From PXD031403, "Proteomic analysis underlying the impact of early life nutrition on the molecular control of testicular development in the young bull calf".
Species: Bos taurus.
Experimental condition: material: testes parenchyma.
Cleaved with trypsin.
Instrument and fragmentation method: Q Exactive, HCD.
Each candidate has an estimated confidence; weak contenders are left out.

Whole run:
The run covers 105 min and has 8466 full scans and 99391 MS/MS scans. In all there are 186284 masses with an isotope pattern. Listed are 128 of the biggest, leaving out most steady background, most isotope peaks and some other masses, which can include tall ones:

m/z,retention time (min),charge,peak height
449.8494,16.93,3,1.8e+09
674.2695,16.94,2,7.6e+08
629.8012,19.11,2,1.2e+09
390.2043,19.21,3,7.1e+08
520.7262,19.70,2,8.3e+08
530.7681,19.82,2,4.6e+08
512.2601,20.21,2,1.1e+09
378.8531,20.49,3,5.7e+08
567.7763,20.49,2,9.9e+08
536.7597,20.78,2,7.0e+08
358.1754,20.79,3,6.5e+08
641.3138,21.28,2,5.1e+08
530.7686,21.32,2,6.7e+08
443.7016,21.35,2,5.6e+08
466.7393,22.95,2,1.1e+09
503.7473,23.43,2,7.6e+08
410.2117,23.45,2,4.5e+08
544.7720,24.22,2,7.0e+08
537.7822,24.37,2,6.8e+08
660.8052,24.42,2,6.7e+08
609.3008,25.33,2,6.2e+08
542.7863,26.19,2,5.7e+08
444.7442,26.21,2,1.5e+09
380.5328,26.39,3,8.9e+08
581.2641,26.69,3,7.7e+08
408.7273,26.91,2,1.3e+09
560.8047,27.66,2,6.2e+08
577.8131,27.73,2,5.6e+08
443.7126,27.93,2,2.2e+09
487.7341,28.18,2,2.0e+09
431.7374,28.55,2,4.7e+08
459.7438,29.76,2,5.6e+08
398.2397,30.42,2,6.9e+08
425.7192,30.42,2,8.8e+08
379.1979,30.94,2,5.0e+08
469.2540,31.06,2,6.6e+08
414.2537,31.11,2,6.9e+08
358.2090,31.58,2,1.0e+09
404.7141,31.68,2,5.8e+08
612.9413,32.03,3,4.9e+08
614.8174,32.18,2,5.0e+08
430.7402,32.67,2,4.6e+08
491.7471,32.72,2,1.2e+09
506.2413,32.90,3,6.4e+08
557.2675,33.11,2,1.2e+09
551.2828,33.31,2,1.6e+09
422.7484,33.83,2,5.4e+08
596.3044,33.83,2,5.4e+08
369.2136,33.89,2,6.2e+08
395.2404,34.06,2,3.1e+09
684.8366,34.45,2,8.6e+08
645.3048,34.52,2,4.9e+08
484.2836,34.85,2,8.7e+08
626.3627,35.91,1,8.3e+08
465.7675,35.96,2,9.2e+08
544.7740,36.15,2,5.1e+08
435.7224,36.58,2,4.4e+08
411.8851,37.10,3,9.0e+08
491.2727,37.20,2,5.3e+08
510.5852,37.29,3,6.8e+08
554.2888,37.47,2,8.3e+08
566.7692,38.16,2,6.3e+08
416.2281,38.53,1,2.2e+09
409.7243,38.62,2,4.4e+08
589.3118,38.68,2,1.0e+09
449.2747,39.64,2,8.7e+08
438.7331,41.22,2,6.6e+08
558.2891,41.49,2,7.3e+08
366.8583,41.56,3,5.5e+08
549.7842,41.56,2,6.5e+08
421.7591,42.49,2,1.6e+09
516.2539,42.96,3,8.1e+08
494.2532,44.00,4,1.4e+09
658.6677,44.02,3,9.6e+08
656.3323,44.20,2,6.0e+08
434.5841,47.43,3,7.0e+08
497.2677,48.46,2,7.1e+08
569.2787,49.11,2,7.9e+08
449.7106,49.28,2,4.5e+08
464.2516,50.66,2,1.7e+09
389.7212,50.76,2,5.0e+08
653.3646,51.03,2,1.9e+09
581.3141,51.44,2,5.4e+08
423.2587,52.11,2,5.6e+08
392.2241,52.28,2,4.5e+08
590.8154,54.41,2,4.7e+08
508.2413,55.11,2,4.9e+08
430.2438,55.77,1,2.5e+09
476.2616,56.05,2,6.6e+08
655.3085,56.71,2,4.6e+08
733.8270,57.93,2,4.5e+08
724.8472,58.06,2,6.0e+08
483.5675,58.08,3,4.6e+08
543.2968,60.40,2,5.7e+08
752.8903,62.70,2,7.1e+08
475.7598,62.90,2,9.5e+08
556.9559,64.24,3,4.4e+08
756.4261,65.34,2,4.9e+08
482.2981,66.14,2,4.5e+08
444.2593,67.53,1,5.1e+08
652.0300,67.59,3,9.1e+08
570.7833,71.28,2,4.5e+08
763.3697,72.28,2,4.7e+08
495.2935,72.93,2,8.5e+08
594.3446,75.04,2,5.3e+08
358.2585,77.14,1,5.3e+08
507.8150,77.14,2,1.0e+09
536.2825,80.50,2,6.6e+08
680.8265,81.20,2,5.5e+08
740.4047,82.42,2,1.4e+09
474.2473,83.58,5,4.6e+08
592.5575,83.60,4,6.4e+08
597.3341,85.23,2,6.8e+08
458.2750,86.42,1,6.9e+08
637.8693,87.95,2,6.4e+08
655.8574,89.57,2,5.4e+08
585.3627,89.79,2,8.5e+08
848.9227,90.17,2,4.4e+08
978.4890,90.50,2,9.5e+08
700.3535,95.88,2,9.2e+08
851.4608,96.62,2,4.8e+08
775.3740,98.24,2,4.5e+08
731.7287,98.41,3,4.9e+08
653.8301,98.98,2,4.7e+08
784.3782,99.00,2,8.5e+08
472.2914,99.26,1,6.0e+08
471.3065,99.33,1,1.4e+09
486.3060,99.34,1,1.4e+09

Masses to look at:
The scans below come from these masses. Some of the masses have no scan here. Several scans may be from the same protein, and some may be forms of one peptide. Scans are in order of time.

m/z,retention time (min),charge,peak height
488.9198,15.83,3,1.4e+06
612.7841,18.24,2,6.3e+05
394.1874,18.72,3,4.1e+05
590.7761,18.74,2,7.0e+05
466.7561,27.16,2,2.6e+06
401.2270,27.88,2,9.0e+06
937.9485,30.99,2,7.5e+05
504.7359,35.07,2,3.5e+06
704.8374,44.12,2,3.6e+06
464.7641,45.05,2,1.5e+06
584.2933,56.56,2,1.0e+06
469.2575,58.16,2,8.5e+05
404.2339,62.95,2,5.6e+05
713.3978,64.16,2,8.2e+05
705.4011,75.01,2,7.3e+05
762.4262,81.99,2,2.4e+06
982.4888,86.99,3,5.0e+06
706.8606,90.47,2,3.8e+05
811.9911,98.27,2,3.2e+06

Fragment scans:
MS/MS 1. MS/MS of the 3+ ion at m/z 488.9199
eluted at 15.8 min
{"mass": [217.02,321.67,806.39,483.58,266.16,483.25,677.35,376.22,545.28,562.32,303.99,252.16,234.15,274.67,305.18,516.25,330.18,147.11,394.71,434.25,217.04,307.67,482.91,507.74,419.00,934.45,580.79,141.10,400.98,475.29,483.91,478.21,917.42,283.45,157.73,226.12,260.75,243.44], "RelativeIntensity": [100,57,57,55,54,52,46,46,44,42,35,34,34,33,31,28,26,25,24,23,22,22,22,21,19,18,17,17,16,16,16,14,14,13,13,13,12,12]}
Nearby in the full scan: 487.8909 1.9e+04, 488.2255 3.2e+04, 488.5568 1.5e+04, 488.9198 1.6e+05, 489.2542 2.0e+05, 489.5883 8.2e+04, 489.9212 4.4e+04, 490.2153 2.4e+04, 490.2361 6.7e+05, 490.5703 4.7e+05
Annotation:
  147.11 y1
  226.12 int PQ
  234.15 y2
  266.16 b2
  305.18 y3
  321.67 b6-NH3++
  330.18 b6++
  376.22 y4
  394.71 b7++
  434.25 b4
  475.29 y5
  482.91 precursor-H2O+++
  483.25 precursor-NH3+++
  483.58 precursor-NH3+++ 13C
  507.74 y10-NH3++
  516.25 y10++
  562.32 y6
  580.79 b11++
  677.35 y7
  806.39 y8
  917.42 y9-NH3
  934.45 y9
Best hit: HKPAPQEDSVAASK (very strong, 99%)

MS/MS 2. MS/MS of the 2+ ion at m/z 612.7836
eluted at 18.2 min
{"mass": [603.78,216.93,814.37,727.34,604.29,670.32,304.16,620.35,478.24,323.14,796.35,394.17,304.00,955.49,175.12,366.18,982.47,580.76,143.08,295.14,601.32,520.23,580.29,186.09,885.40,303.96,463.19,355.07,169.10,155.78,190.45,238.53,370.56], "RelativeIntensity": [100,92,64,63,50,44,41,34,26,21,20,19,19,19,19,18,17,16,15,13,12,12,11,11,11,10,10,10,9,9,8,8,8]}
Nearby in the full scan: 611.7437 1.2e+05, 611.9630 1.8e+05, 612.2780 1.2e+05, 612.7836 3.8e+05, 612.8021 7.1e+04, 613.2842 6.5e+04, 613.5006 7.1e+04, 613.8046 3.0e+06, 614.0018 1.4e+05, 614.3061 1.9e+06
Annotation:
  169.10 int PA
  175.12 y1
  186.09 b2
  304.16 y2
  323.14 b4-NH3
  394.17 b5-NH3
  603.78 precursor-H2O++
  670.32 y6
  727.34 y7
  796.35 y8-H2O
  814.37 y8
  885.40 y9
  982.47 y10
Best hit: QGGPASGPGPDER (very strong, 99%)

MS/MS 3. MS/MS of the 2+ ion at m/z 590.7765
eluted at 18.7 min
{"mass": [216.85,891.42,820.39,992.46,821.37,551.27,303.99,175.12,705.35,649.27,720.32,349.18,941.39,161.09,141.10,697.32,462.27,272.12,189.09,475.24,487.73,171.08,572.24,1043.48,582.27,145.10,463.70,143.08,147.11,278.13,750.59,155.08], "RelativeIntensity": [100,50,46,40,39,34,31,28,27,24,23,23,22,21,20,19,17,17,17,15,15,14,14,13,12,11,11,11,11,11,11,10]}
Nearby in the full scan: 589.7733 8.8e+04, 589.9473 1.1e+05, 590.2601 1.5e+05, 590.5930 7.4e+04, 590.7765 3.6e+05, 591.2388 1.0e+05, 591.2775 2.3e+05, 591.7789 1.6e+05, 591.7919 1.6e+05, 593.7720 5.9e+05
Annotation:
  161.09 a2
  171.08 b2-H2O
  175.12 y1
  189.09 b2
  272.12 b3-H2O
  349.18 y3
  462.27 y4
  487.73 y9-H2O++
  582.27 precursor-NH3++
  705.35 y6
  820.39 y7
  891.42 y8
  992.46 y9
Best hit: TSTADNEISSR (very strong, 99%)

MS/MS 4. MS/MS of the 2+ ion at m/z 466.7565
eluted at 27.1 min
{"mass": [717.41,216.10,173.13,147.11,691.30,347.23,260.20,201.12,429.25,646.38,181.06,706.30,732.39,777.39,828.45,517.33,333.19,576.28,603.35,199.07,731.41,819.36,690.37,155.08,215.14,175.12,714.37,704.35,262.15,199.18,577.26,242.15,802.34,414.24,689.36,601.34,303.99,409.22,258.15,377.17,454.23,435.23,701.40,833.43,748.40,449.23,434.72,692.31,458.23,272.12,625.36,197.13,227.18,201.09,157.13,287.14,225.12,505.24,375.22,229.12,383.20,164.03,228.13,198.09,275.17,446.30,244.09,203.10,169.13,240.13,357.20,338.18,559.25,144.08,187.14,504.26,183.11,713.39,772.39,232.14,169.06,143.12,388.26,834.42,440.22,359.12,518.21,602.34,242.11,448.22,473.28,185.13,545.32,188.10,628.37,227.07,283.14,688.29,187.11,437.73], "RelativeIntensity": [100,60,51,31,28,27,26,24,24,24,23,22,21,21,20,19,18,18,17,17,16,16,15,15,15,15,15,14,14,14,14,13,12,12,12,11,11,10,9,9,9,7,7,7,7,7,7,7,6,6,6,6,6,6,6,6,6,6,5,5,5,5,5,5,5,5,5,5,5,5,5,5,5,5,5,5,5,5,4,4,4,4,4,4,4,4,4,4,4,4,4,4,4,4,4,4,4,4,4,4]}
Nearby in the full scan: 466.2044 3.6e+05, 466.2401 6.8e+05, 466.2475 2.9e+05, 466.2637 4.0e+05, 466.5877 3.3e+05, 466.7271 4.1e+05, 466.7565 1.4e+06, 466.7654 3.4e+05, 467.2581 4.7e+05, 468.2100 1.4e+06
Annotation:
  147.11 y1
  188.10 a2
  198.09 b2-H2O
  199.07 b2-NH3
  215.14 y4-NH3++
  216.10 b2
  240.13 int AVS-H2O
  258.15 int AVS
  260.20 y2
  272.12 int AEA
  287.14 b3
  347.23 y3
  414.24 y8-H2O++
  517.33 y5
  628.37 y6-H2O
  646.38 y6
  717.41 y7
  828.45 y8-NH3
Best hit: SQAEAVSLK (very strong, 99%)

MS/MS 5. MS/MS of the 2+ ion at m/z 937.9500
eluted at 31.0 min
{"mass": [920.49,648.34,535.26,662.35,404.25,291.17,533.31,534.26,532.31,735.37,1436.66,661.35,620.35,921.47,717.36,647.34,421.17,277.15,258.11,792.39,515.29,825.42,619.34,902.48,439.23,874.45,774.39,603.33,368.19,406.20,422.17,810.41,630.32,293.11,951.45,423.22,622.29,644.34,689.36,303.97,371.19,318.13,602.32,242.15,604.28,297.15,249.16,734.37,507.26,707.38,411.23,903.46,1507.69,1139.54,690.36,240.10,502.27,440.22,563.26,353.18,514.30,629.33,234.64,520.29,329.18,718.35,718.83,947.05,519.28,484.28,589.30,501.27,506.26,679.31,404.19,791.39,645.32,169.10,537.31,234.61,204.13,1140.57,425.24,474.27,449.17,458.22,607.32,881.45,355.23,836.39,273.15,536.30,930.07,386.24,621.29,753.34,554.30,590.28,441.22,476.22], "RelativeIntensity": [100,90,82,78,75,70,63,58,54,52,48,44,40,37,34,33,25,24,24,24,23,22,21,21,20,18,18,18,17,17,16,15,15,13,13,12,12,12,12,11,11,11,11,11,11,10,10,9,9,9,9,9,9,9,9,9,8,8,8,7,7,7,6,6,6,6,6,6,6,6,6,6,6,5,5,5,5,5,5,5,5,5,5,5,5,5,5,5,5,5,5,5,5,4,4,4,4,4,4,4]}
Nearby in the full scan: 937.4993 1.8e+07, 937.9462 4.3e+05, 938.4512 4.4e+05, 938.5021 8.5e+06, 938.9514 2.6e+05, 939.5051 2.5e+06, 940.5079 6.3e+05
Annotation:
  169.10 b2
  368.19 b4
  411.23 a5
  439.23 b5
  589.30 b7-H2O
  590.28 y5
  607.32 b7
  718.35 b8-H2O
  718.83 y13++
  836.39 y7-H2O
  951.45 y8
  1139.54 y10
  1436.66 y13
  1507.69 y14
Best hit: APAQAPAESTPTYETGQR (strong, 90%)

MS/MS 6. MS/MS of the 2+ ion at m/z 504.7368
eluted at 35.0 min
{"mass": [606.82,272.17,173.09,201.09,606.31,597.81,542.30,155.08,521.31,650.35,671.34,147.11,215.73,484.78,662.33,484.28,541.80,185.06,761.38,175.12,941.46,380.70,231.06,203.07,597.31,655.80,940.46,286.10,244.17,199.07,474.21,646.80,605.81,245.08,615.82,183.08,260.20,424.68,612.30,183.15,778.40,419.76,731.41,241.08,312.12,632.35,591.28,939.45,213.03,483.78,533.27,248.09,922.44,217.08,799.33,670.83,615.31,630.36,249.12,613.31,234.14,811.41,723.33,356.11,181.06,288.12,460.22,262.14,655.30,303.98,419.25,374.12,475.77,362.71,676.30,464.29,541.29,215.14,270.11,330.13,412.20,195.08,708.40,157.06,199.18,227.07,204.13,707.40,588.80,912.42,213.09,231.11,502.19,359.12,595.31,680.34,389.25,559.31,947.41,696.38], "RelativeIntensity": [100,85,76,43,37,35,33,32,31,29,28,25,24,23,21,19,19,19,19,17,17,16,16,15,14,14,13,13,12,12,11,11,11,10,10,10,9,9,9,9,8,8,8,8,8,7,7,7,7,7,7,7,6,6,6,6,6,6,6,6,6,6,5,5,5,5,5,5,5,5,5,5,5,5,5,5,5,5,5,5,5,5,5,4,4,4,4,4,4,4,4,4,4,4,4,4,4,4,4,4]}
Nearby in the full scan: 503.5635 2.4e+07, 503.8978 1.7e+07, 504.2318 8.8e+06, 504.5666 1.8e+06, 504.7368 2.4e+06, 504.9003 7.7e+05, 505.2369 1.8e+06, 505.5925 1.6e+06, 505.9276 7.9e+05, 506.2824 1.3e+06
Annotation:
  147.11 y1
  203.07 a2
  231.06 b2
  260.20 y2
  359.12 b3
  380.70 y7-H2O++
  464.29 y4
  521.31 y5
  632.35 y6-H2O
  650.35 y6
  761.38 y7-NH3
  778.40 y7
Best hit: DDQEGGFIK (strong, 90%)

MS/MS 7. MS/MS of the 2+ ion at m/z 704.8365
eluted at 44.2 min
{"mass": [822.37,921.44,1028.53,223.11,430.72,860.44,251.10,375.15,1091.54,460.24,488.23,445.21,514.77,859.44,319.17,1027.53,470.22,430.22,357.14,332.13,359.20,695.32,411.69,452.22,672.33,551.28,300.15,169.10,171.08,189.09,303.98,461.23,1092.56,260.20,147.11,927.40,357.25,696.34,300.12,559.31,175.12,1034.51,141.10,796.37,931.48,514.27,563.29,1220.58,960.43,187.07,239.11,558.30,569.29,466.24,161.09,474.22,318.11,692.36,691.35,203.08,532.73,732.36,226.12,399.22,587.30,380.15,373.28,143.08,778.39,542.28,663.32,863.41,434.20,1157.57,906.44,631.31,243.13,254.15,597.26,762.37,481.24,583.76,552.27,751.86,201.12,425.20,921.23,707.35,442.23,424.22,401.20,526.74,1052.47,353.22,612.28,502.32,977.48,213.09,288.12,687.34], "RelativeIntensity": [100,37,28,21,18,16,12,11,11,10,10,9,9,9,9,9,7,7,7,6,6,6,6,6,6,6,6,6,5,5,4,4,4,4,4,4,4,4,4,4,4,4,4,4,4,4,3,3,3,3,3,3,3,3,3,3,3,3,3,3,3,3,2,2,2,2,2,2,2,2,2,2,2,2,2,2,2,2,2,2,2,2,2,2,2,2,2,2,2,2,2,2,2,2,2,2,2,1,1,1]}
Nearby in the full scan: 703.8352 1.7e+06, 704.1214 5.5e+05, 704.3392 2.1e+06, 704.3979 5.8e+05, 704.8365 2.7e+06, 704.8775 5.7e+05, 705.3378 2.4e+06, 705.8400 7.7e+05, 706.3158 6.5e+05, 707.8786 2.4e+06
Annotation:
  161.09 a2
  171.08 b2-H2O
  175.12 y1
  187.07 int EG
  189.09 b2
  226.12 int PQ
  288.12 int TEG
  300.12 b3-H2O
  300.15 int EGI
  319.17 y3
  357.14 b4-H2O
  375.15 b4
  399.22 int EGIV
  401.20 int TEGI
  411.69 y7++
  434.20 y4
  452.22 y8-H2O++
  460.24 a5
  461.23 y8++
  470.22 b5-H2O
  488.23 b5
  559.31 a6
  569.29 b6-H2O
  587.30 b6
  597.26 y5
  822.37 y7
  921.44 y8
  1091.54 y10
  1220.58 y11
Best hit: STEGIVPQYDGSR (very strong, 99%)
Probably co-isolated: SYEPAPAQGFPSR/2 at m/z 703.84, with b2 251.10, y3 359.20, b3 380.15, y5 563.29, y6 691.35, y8 859.44, y10 1027.53

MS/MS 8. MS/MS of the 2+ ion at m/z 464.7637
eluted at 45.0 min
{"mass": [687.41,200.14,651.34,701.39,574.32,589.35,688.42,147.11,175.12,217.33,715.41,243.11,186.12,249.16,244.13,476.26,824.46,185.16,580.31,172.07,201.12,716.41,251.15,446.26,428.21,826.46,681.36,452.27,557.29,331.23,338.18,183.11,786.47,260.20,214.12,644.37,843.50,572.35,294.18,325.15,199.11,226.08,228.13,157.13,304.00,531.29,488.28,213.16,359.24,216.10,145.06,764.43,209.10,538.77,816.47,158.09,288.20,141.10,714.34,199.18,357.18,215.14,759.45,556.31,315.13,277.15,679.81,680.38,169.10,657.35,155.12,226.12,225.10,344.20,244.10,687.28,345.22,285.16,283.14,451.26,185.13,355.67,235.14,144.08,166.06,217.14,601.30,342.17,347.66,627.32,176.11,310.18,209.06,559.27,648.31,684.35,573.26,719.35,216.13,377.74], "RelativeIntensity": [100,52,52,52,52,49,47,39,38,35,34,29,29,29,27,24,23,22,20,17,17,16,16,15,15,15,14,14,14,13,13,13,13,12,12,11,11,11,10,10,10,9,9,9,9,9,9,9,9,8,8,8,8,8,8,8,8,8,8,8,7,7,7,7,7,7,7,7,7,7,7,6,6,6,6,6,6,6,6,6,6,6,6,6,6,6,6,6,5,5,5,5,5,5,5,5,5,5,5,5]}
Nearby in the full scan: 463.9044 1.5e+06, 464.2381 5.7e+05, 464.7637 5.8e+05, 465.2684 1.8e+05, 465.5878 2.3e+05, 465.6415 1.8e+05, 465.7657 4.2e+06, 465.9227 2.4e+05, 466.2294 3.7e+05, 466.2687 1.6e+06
Annotation:
  158.09 y1-NH3
  175.12 y1
  186.12 a2
  214.12 b2
  285.16 b3
  288.20 y2
  359.24 y3
  531.29 y5
  644.37 y6
  715.41 y7
Best hit: NVALGDAIR (strong, 90%)

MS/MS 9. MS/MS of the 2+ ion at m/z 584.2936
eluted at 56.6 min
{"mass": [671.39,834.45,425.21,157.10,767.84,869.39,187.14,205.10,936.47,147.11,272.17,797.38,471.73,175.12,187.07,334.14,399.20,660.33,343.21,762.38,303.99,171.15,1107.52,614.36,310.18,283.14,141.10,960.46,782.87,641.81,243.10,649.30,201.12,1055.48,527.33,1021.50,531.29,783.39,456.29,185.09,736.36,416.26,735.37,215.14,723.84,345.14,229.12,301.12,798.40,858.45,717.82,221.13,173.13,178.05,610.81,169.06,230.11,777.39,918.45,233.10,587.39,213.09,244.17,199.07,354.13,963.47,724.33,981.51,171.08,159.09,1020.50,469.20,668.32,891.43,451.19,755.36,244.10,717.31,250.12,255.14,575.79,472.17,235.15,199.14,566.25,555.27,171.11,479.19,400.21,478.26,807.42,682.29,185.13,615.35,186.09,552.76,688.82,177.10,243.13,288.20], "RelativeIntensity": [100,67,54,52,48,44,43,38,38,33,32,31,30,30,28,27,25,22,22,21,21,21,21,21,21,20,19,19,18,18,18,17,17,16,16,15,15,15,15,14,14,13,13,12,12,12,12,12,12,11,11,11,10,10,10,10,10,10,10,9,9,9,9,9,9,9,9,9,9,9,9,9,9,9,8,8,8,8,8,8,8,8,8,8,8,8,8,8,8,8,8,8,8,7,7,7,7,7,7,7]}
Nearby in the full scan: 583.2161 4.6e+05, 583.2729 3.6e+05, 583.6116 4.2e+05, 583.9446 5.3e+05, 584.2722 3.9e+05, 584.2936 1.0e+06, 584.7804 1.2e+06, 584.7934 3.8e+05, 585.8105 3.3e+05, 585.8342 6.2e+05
Annotation:
  169.06 b2-H2O
  175.12 y1
  187.07 b2
  255.14 y2-NH3
  272.17 y2
  334.14 b3
  343.21 y3
  456.29 y4
  479.19 b4-H2O
  527.33 y5
  614.36 y6
  671.39 y7
  834.45 y8
  981.51 y9
  1021.50 y10-NH3
Best hit: EGFYGSALAPR (very strong, 99%)

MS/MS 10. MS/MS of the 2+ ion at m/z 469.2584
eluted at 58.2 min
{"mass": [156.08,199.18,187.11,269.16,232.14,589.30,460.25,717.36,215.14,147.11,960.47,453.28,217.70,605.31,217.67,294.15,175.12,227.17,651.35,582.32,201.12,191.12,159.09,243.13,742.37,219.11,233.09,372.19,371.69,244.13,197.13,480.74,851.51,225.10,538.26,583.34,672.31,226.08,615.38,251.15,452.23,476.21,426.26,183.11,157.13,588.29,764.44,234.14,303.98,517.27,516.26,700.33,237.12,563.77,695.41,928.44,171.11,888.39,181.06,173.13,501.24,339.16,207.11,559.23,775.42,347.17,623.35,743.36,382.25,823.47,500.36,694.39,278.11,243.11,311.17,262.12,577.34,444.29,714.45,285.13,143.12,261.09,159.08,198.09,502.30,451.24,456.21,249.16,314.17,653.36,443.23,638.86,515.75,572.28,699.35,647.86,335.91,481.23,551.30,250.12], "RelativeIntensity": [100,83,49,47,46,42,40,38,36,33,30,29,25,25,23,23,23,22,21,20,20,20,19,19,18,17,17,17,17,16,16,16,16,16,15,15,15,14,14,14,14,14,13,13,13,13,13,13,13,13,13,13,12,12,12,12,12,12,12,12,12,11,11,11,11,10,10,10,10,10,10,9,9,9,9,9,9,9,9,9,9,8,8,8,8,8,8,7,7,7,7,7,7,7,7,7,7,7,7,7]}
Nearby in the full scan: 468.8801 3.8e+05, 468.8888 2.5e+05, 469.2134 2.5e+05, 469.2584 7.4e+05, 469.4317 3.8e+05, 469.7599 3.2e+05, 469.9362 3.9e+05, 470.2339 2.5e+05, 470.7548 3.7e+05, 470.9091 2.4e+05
Annotation:
  156.08 y1
  225.10 b2-H2O
  226.08 b2-NH3
  243.11 b2
  251.15 y2-H2O
  269.16 y2
  314.17 int LEA
  339.16 b3-NH3
  382.25 y3
  453.28 y4
  460.25 precursor-H2O++
  538.26 b5-H2O
  582.32 y5
  651.35 b6-H2O
  695.41 y6
  764.44 b7-H2O
Best hit: QNLEAILH (very strong, 99%)

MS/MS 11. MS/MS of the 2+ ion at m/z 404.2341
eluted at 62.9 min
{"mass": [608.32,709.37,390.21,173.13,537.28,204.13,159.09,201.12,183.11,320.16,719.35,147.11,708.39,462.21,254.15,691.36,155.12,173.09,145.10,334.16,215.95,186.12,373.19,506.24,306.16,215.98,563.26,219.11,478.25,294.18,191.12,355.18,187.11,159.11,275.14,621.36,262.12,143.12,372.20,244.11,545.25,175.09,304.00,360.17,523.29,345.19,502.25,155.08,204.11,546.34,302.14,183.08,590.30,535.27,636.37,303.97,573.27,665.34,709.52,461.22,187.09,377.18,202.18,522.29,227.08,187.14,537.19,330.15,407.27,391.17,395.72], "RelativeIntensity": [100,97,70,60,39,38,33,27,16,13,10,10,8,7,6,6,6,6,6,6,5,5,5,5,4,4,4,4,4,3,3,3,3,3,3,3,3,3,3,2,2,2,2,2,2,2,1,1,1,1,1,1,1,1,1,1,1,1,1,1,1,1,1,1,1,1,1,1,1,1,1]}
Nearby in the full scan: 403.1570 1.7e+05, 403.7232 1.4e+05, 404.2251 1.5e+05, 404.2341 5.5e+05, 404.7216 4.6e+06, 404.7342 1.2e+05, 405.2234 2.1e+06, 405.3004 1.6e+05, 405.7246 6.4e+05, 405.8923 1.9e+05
Annotation:
  147.11 y1
  159.11 a2
  187.11 b2
  294.18 y2
  395.72 precursor-NH3++
  407.27 y3
  522.29 y4
  621.36 y5
  691.36 y6-NH3
  708.39 y6
Best hit: VSVDIFK (strong, 90%)

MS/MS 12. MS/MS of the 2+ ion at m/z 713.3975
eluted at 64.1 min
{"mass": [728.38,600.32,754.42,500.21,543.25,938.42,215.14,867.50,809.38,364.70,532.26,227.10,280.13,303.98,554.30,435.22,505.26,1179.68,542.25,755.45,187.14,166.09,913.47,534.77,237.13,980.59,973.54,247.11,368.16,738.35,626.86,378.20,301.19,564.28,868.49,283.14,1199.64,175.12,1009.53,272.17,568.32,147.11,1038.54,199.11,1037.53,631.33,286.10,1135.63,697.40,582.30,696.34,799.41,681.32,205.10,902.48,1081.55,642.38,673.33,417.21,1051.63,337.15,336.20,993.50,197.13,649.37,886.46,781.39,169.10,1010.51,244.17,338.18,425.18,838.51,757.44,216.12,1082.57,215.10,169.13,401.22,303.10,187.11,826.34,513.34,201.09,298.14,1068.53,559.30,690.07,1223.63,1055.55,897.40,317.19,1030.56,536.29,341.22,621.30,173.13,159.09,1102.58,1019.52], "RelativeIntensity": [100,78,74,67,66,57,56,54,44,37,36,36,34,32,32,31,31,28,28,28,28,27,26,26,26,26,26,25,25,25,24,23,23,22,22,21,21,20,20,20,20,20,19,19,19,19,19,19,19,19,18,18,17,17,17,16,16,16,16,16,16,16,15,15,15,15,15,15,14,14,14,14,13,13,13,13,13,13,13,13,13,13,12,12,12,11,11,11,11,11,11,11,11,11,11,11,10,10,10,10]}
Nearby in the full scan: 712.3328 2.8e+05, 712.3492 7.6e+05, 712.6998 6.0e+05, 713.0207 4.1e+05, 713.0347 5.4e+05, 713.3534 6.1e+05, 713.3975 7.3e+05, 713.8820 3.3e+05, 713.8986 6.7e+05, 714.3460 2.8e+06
Annotation:
  175.12 y1
  247.11 b2
  272.17 y2
  559.30 b5
  697.40 y6
  754.42 y7
  867.50 y8
  980.59 y9
  1051.63 y10
  1179.68 y11
Best hit: VM[+15.9949]QALLGPQSLPR (strong, 90%)

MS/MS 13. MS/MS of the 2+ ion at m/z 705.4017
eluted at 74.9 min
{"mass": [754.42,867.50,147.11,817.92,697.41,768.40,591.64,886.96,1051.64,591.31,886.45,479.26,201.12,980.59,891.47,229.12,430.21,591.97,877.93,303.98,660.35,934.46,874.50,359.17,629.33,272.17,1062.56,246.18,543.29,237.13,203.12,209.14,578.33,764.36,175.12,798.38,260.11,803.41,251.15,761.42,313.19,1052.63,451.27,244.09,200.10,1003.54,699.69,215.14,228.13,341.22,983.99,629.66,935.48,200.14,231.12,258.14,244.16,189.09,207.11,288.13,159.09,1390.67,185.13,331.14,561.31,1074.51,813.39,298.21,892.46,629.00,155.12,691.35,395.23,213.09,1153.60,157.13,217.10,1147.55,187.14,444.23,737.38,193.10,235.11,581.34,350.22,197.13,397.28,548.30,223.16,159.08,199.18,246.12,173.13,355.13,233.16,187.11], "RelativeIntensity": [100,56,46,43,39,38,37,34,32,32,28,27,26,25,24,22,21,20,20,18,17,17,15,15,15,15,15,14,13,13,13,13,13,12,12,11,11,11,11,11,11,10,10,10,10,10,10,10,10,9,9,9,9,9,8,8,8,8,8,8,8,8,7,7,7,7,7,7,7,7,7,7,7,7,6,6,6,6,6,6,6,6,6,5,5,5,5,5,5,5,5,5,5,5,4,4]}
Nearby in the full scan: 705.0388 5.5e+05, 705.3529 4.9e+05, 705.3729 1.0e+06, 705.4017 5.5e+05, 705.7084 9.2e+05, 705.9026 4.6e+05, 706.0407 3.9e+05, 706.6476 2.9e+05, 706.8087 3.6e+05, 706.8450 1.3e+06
Relative to scan 12, this peptide measures about 15.99 Da lighter. Shared peaks include scan 12's y1, y2, y6, y7, y8, y9 and y10. Shifted by that mass: that scan's b2 to 231.12, b5 to 543.29.
Annotation:
  175.12 y1
  203.12 a2
  231.12 b2
  272.17 y2
  298.21 int ALL
  313.19 int QAL
  331.14 int MQA
  359.17 b3
  430.21 b4
  444.23 int MQAL
  543.29 b5
  581.34 y11-H2O++
  697.41 y6
  754.42 y7
  867.50 y8
  980.59 y9
  1051.64 y10
Best hit: VMQALLGPQSLPR (very strong, 99%)

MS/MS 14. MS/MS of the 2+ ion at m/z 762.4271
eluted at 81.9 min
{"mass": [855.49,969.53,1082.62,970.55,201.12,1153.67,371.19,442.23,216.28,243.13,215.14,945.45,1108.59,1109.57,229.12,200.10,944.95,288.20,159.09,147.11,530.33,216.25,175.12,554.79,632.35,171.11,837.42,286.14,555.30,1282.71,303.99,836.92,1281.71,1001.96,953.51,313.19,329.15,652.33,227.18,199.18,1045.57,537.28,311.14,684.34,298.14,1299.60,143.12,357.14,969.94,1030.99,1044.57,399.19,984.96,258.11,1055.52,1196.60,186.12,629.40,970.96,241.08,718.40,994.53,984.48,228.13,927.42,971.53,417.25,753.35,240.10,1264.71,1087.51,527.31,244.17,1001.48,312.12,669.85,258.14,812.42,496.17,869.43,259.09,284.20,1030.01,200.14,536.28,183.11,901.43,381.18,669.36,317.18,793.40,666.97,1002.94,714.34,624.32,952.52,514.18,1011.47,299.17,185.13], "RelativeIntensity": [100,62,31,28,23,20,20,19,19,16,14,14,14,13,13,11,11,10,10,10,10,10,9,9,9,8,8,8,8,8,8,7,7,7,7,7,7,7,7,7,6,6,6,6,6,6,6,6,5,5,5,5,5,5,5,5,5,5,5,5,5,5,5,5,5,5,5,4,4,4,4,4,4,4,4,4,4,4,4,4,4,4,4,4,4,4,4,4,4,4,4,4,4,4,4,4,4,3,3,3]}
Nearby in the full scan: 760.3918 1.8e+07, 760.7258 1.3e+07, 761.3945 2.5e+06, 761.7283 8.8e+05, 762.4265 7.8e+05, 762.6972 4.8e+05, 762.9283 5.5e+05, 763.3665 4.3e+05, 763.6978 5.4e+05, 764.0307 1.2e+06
Annotation:
  175.12 y1
  185.13 int AL
  200.10 int QA
  200.14 int LN-CO
  201.12 int EV-CO
  215.14 a2
  228.13 int LN
  229.12 int EV
  240.10 int EQ-H2O
  243.13 b2
  258.11 int EQ
  288.20 y2
  299.17 int ALN
  311.14 int EQA-H2O
  313.19 int QAL
  329.15 int EQA
  371.19 b3
  417.25 y3
  442.23 b4
  527.31 a5
  530.33 y4
  555.30 b5
  629.40 y5
  632.35 y11-H2O++
  652.33 b6-NH3
  669.36 b6
  855.49 y7
  952.52 y8-NH3
  969.53 y8
  994.53 b9
  1082.62 y9
  1153.67 y10
  1281.71 y11
  1282.71 y11 13C
Best hit: LEQALNPEVLELR (very strong, 99%)

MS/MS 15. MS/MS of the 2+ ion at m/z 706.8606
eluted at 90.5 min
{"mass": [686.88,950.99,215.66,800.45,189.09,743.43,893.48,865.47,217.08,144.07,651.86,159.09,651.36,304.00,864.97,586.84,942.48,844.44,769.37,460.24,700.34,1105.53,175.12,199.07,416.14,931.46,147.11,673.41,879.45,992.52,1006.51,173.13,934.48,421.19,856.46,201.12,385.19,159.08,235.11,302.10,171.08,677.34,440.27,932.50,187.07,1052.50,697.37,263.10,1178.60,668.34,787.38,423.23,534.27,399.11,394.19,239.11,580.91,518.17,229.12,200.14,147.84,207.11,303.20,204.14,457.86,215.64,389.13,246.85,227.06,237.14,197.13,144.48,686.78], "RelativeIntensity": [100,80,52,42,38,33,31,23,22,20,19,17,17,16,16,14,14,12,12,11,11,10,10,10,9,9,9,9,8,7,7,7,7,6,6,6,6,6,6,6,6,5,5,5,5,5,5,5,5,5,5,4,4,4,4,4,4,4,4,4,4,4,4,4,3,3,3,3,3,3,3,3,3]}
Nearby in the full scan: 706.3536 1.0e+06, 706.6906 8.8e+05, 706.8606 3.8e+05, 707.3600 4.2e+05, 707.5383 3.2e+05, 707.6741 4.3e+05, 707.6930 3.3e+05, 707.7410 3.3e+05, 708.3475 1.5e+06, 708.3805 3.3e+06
Annotation:
  147.11 y1
  159.09 imm(W)
  207.11 a2
  235.11 b2
  421.19 b3
  534.27 b4
  879.45 y7
  992.52 y8
  1052.50 b8
  1178.60 y9
Best hit: AYWLLEEM[+15.9949]LTK (strong, 90%)

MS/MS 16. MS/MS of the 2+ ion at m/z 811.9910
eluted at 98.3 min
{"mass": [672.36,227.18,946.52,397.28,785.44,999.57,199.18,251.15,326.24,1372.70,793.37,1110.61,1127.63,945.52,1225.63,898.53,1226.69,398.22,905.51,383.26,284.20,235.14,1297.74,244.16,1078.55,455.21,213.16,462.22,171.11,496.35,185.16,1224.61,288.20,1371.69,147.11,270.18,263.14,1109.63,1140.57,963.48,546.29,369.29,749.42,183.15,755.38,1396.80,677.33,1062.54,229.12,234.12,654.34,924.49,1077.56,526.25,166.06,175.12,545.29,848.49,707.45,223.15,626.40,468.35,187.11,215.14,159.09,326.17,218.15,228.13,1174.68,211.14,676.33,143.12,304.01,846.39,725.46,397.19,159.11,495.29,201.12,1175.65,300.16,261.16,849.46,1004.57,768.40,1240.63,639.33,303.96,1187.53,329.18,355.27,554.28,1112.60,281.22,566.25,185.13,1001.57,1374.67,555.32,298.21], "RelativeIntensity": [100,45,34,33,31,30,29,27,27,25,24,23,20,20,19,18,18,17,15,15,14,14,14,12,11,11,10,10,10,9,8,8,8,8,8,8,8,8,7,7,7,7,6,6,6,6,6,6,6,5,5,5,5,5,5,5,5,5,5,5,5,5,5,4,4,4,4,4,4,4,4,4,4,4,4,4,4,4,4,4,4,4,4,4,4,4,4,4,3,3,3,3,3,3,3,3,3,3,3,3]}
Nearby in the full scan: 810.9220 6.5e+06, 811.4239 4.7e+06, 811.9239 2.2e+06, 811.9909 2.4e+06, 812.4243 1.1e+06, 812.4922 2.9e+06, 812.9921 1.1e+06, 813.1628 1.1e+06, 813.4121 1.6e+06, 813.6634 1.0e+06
Annotation:
  143.12 int VA-CO
  147.11 y1
  171.11 int VA
  183.15 int IP-CO
  185.16 int IV-CO
  199.18 a2
  201.12 y2-NH3
  211.14 int IP
  213.16 int IV
  215.14 int TL
  218.15 y2
  227.18 b2
  228.13 int VQ
  229.12 int ID
  270.18 int VAV
  284.20 int IVA
  326.17 int PID
  326.24 b3
  329.18 y3-H2O
  369.29 a4
  383.26 int IVAV
  397.28 b4
  455.21 int PIDE
  462.22 y4
  468.35 a5
  496.35 b5
  526.25 int PIDEA
  555.32 y10-H2O++
  654.34 y6-H2O
  672.36 y6
  707.45 b7-H2O
  725.46 b7
  785.44 y7
  898.53 y8
  999.57 y9
  1109.63 y10-H2O
  1110.61 y10-NH3
  1127.63 y10
  1226.69 y11
  1297.74 y12
  1396.80 y13
Best hit: LIVAVQTLIPIDEAK (very strong, 99%)

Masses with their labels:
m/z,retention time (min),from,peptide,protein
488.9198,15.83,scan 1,HKPAPQEDSVAASK,LMF2
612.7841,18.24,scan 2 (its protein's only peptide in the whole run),QGGPASGPGPDER,LENG1 (rests on one peptide)
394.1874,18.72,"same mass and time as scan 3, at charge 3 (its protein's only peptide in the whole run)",TSTADNEISSR,VEZT (rests on one peptide)
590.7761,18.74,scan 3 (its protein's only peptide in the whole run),TSTADNEISSR,VEZT (rests on one peptide)
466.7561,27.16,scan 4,SQAEAVSLK,LAMC3
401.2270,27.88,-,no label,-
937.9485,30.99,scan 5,APAQAPAESTPTYETGQR,TSC2
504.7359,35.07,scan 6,DDQEGGFIK,BLMH
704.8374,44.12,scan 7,STEGIVPQYDGSR,IPO4
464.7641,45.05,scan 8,NVALGDAIR,IPO4
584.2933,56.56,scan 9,EGFYGSALAPR,LAMC3
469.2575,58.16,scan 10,QNLEAILH,LAMC3
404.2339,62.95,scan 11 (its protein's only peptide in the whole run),VSVDIFK,ABCA2 (rests on one peptide)
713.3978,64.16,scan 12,VM[+15.9949]QALLGPQSLPR,LMF2
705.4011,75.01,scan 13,VMQALLGPQSLPR,LMF2
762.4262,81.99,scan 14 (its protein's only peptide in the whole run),LEQALNPEVLELR,BOLA1 (rests on one peptide)
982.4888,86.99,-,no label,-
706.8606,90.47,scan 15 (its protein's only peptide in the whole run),AYWLLEEM[+15.9949]LTK,BAG4 (rests on one peptide)
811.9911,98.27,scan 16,LIVAVQTLIPIDEAK,IPO4

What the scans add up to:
- Scans 1, 12 and 13: 2 peptides of Lipase maturation factor 2 (LMF2, A1L504). These scans cover residues 651-663 and 669-682 of its 703 residues.
- Scans 4, 9 and 10: 3 peptides of Laminin subunit gamma 3 (LAMC3, F1N0T1). These scans cover residues 850-860, 1271-1279 and 1566-1573 of its 1583 residues.
- Scans 7, 8 and 16: 3 peptides of Importin 4 (IPO4, A0A3Q1N3C7). These scans cover residues 206-220, 256-264 and 618-630 of its 1148 residues.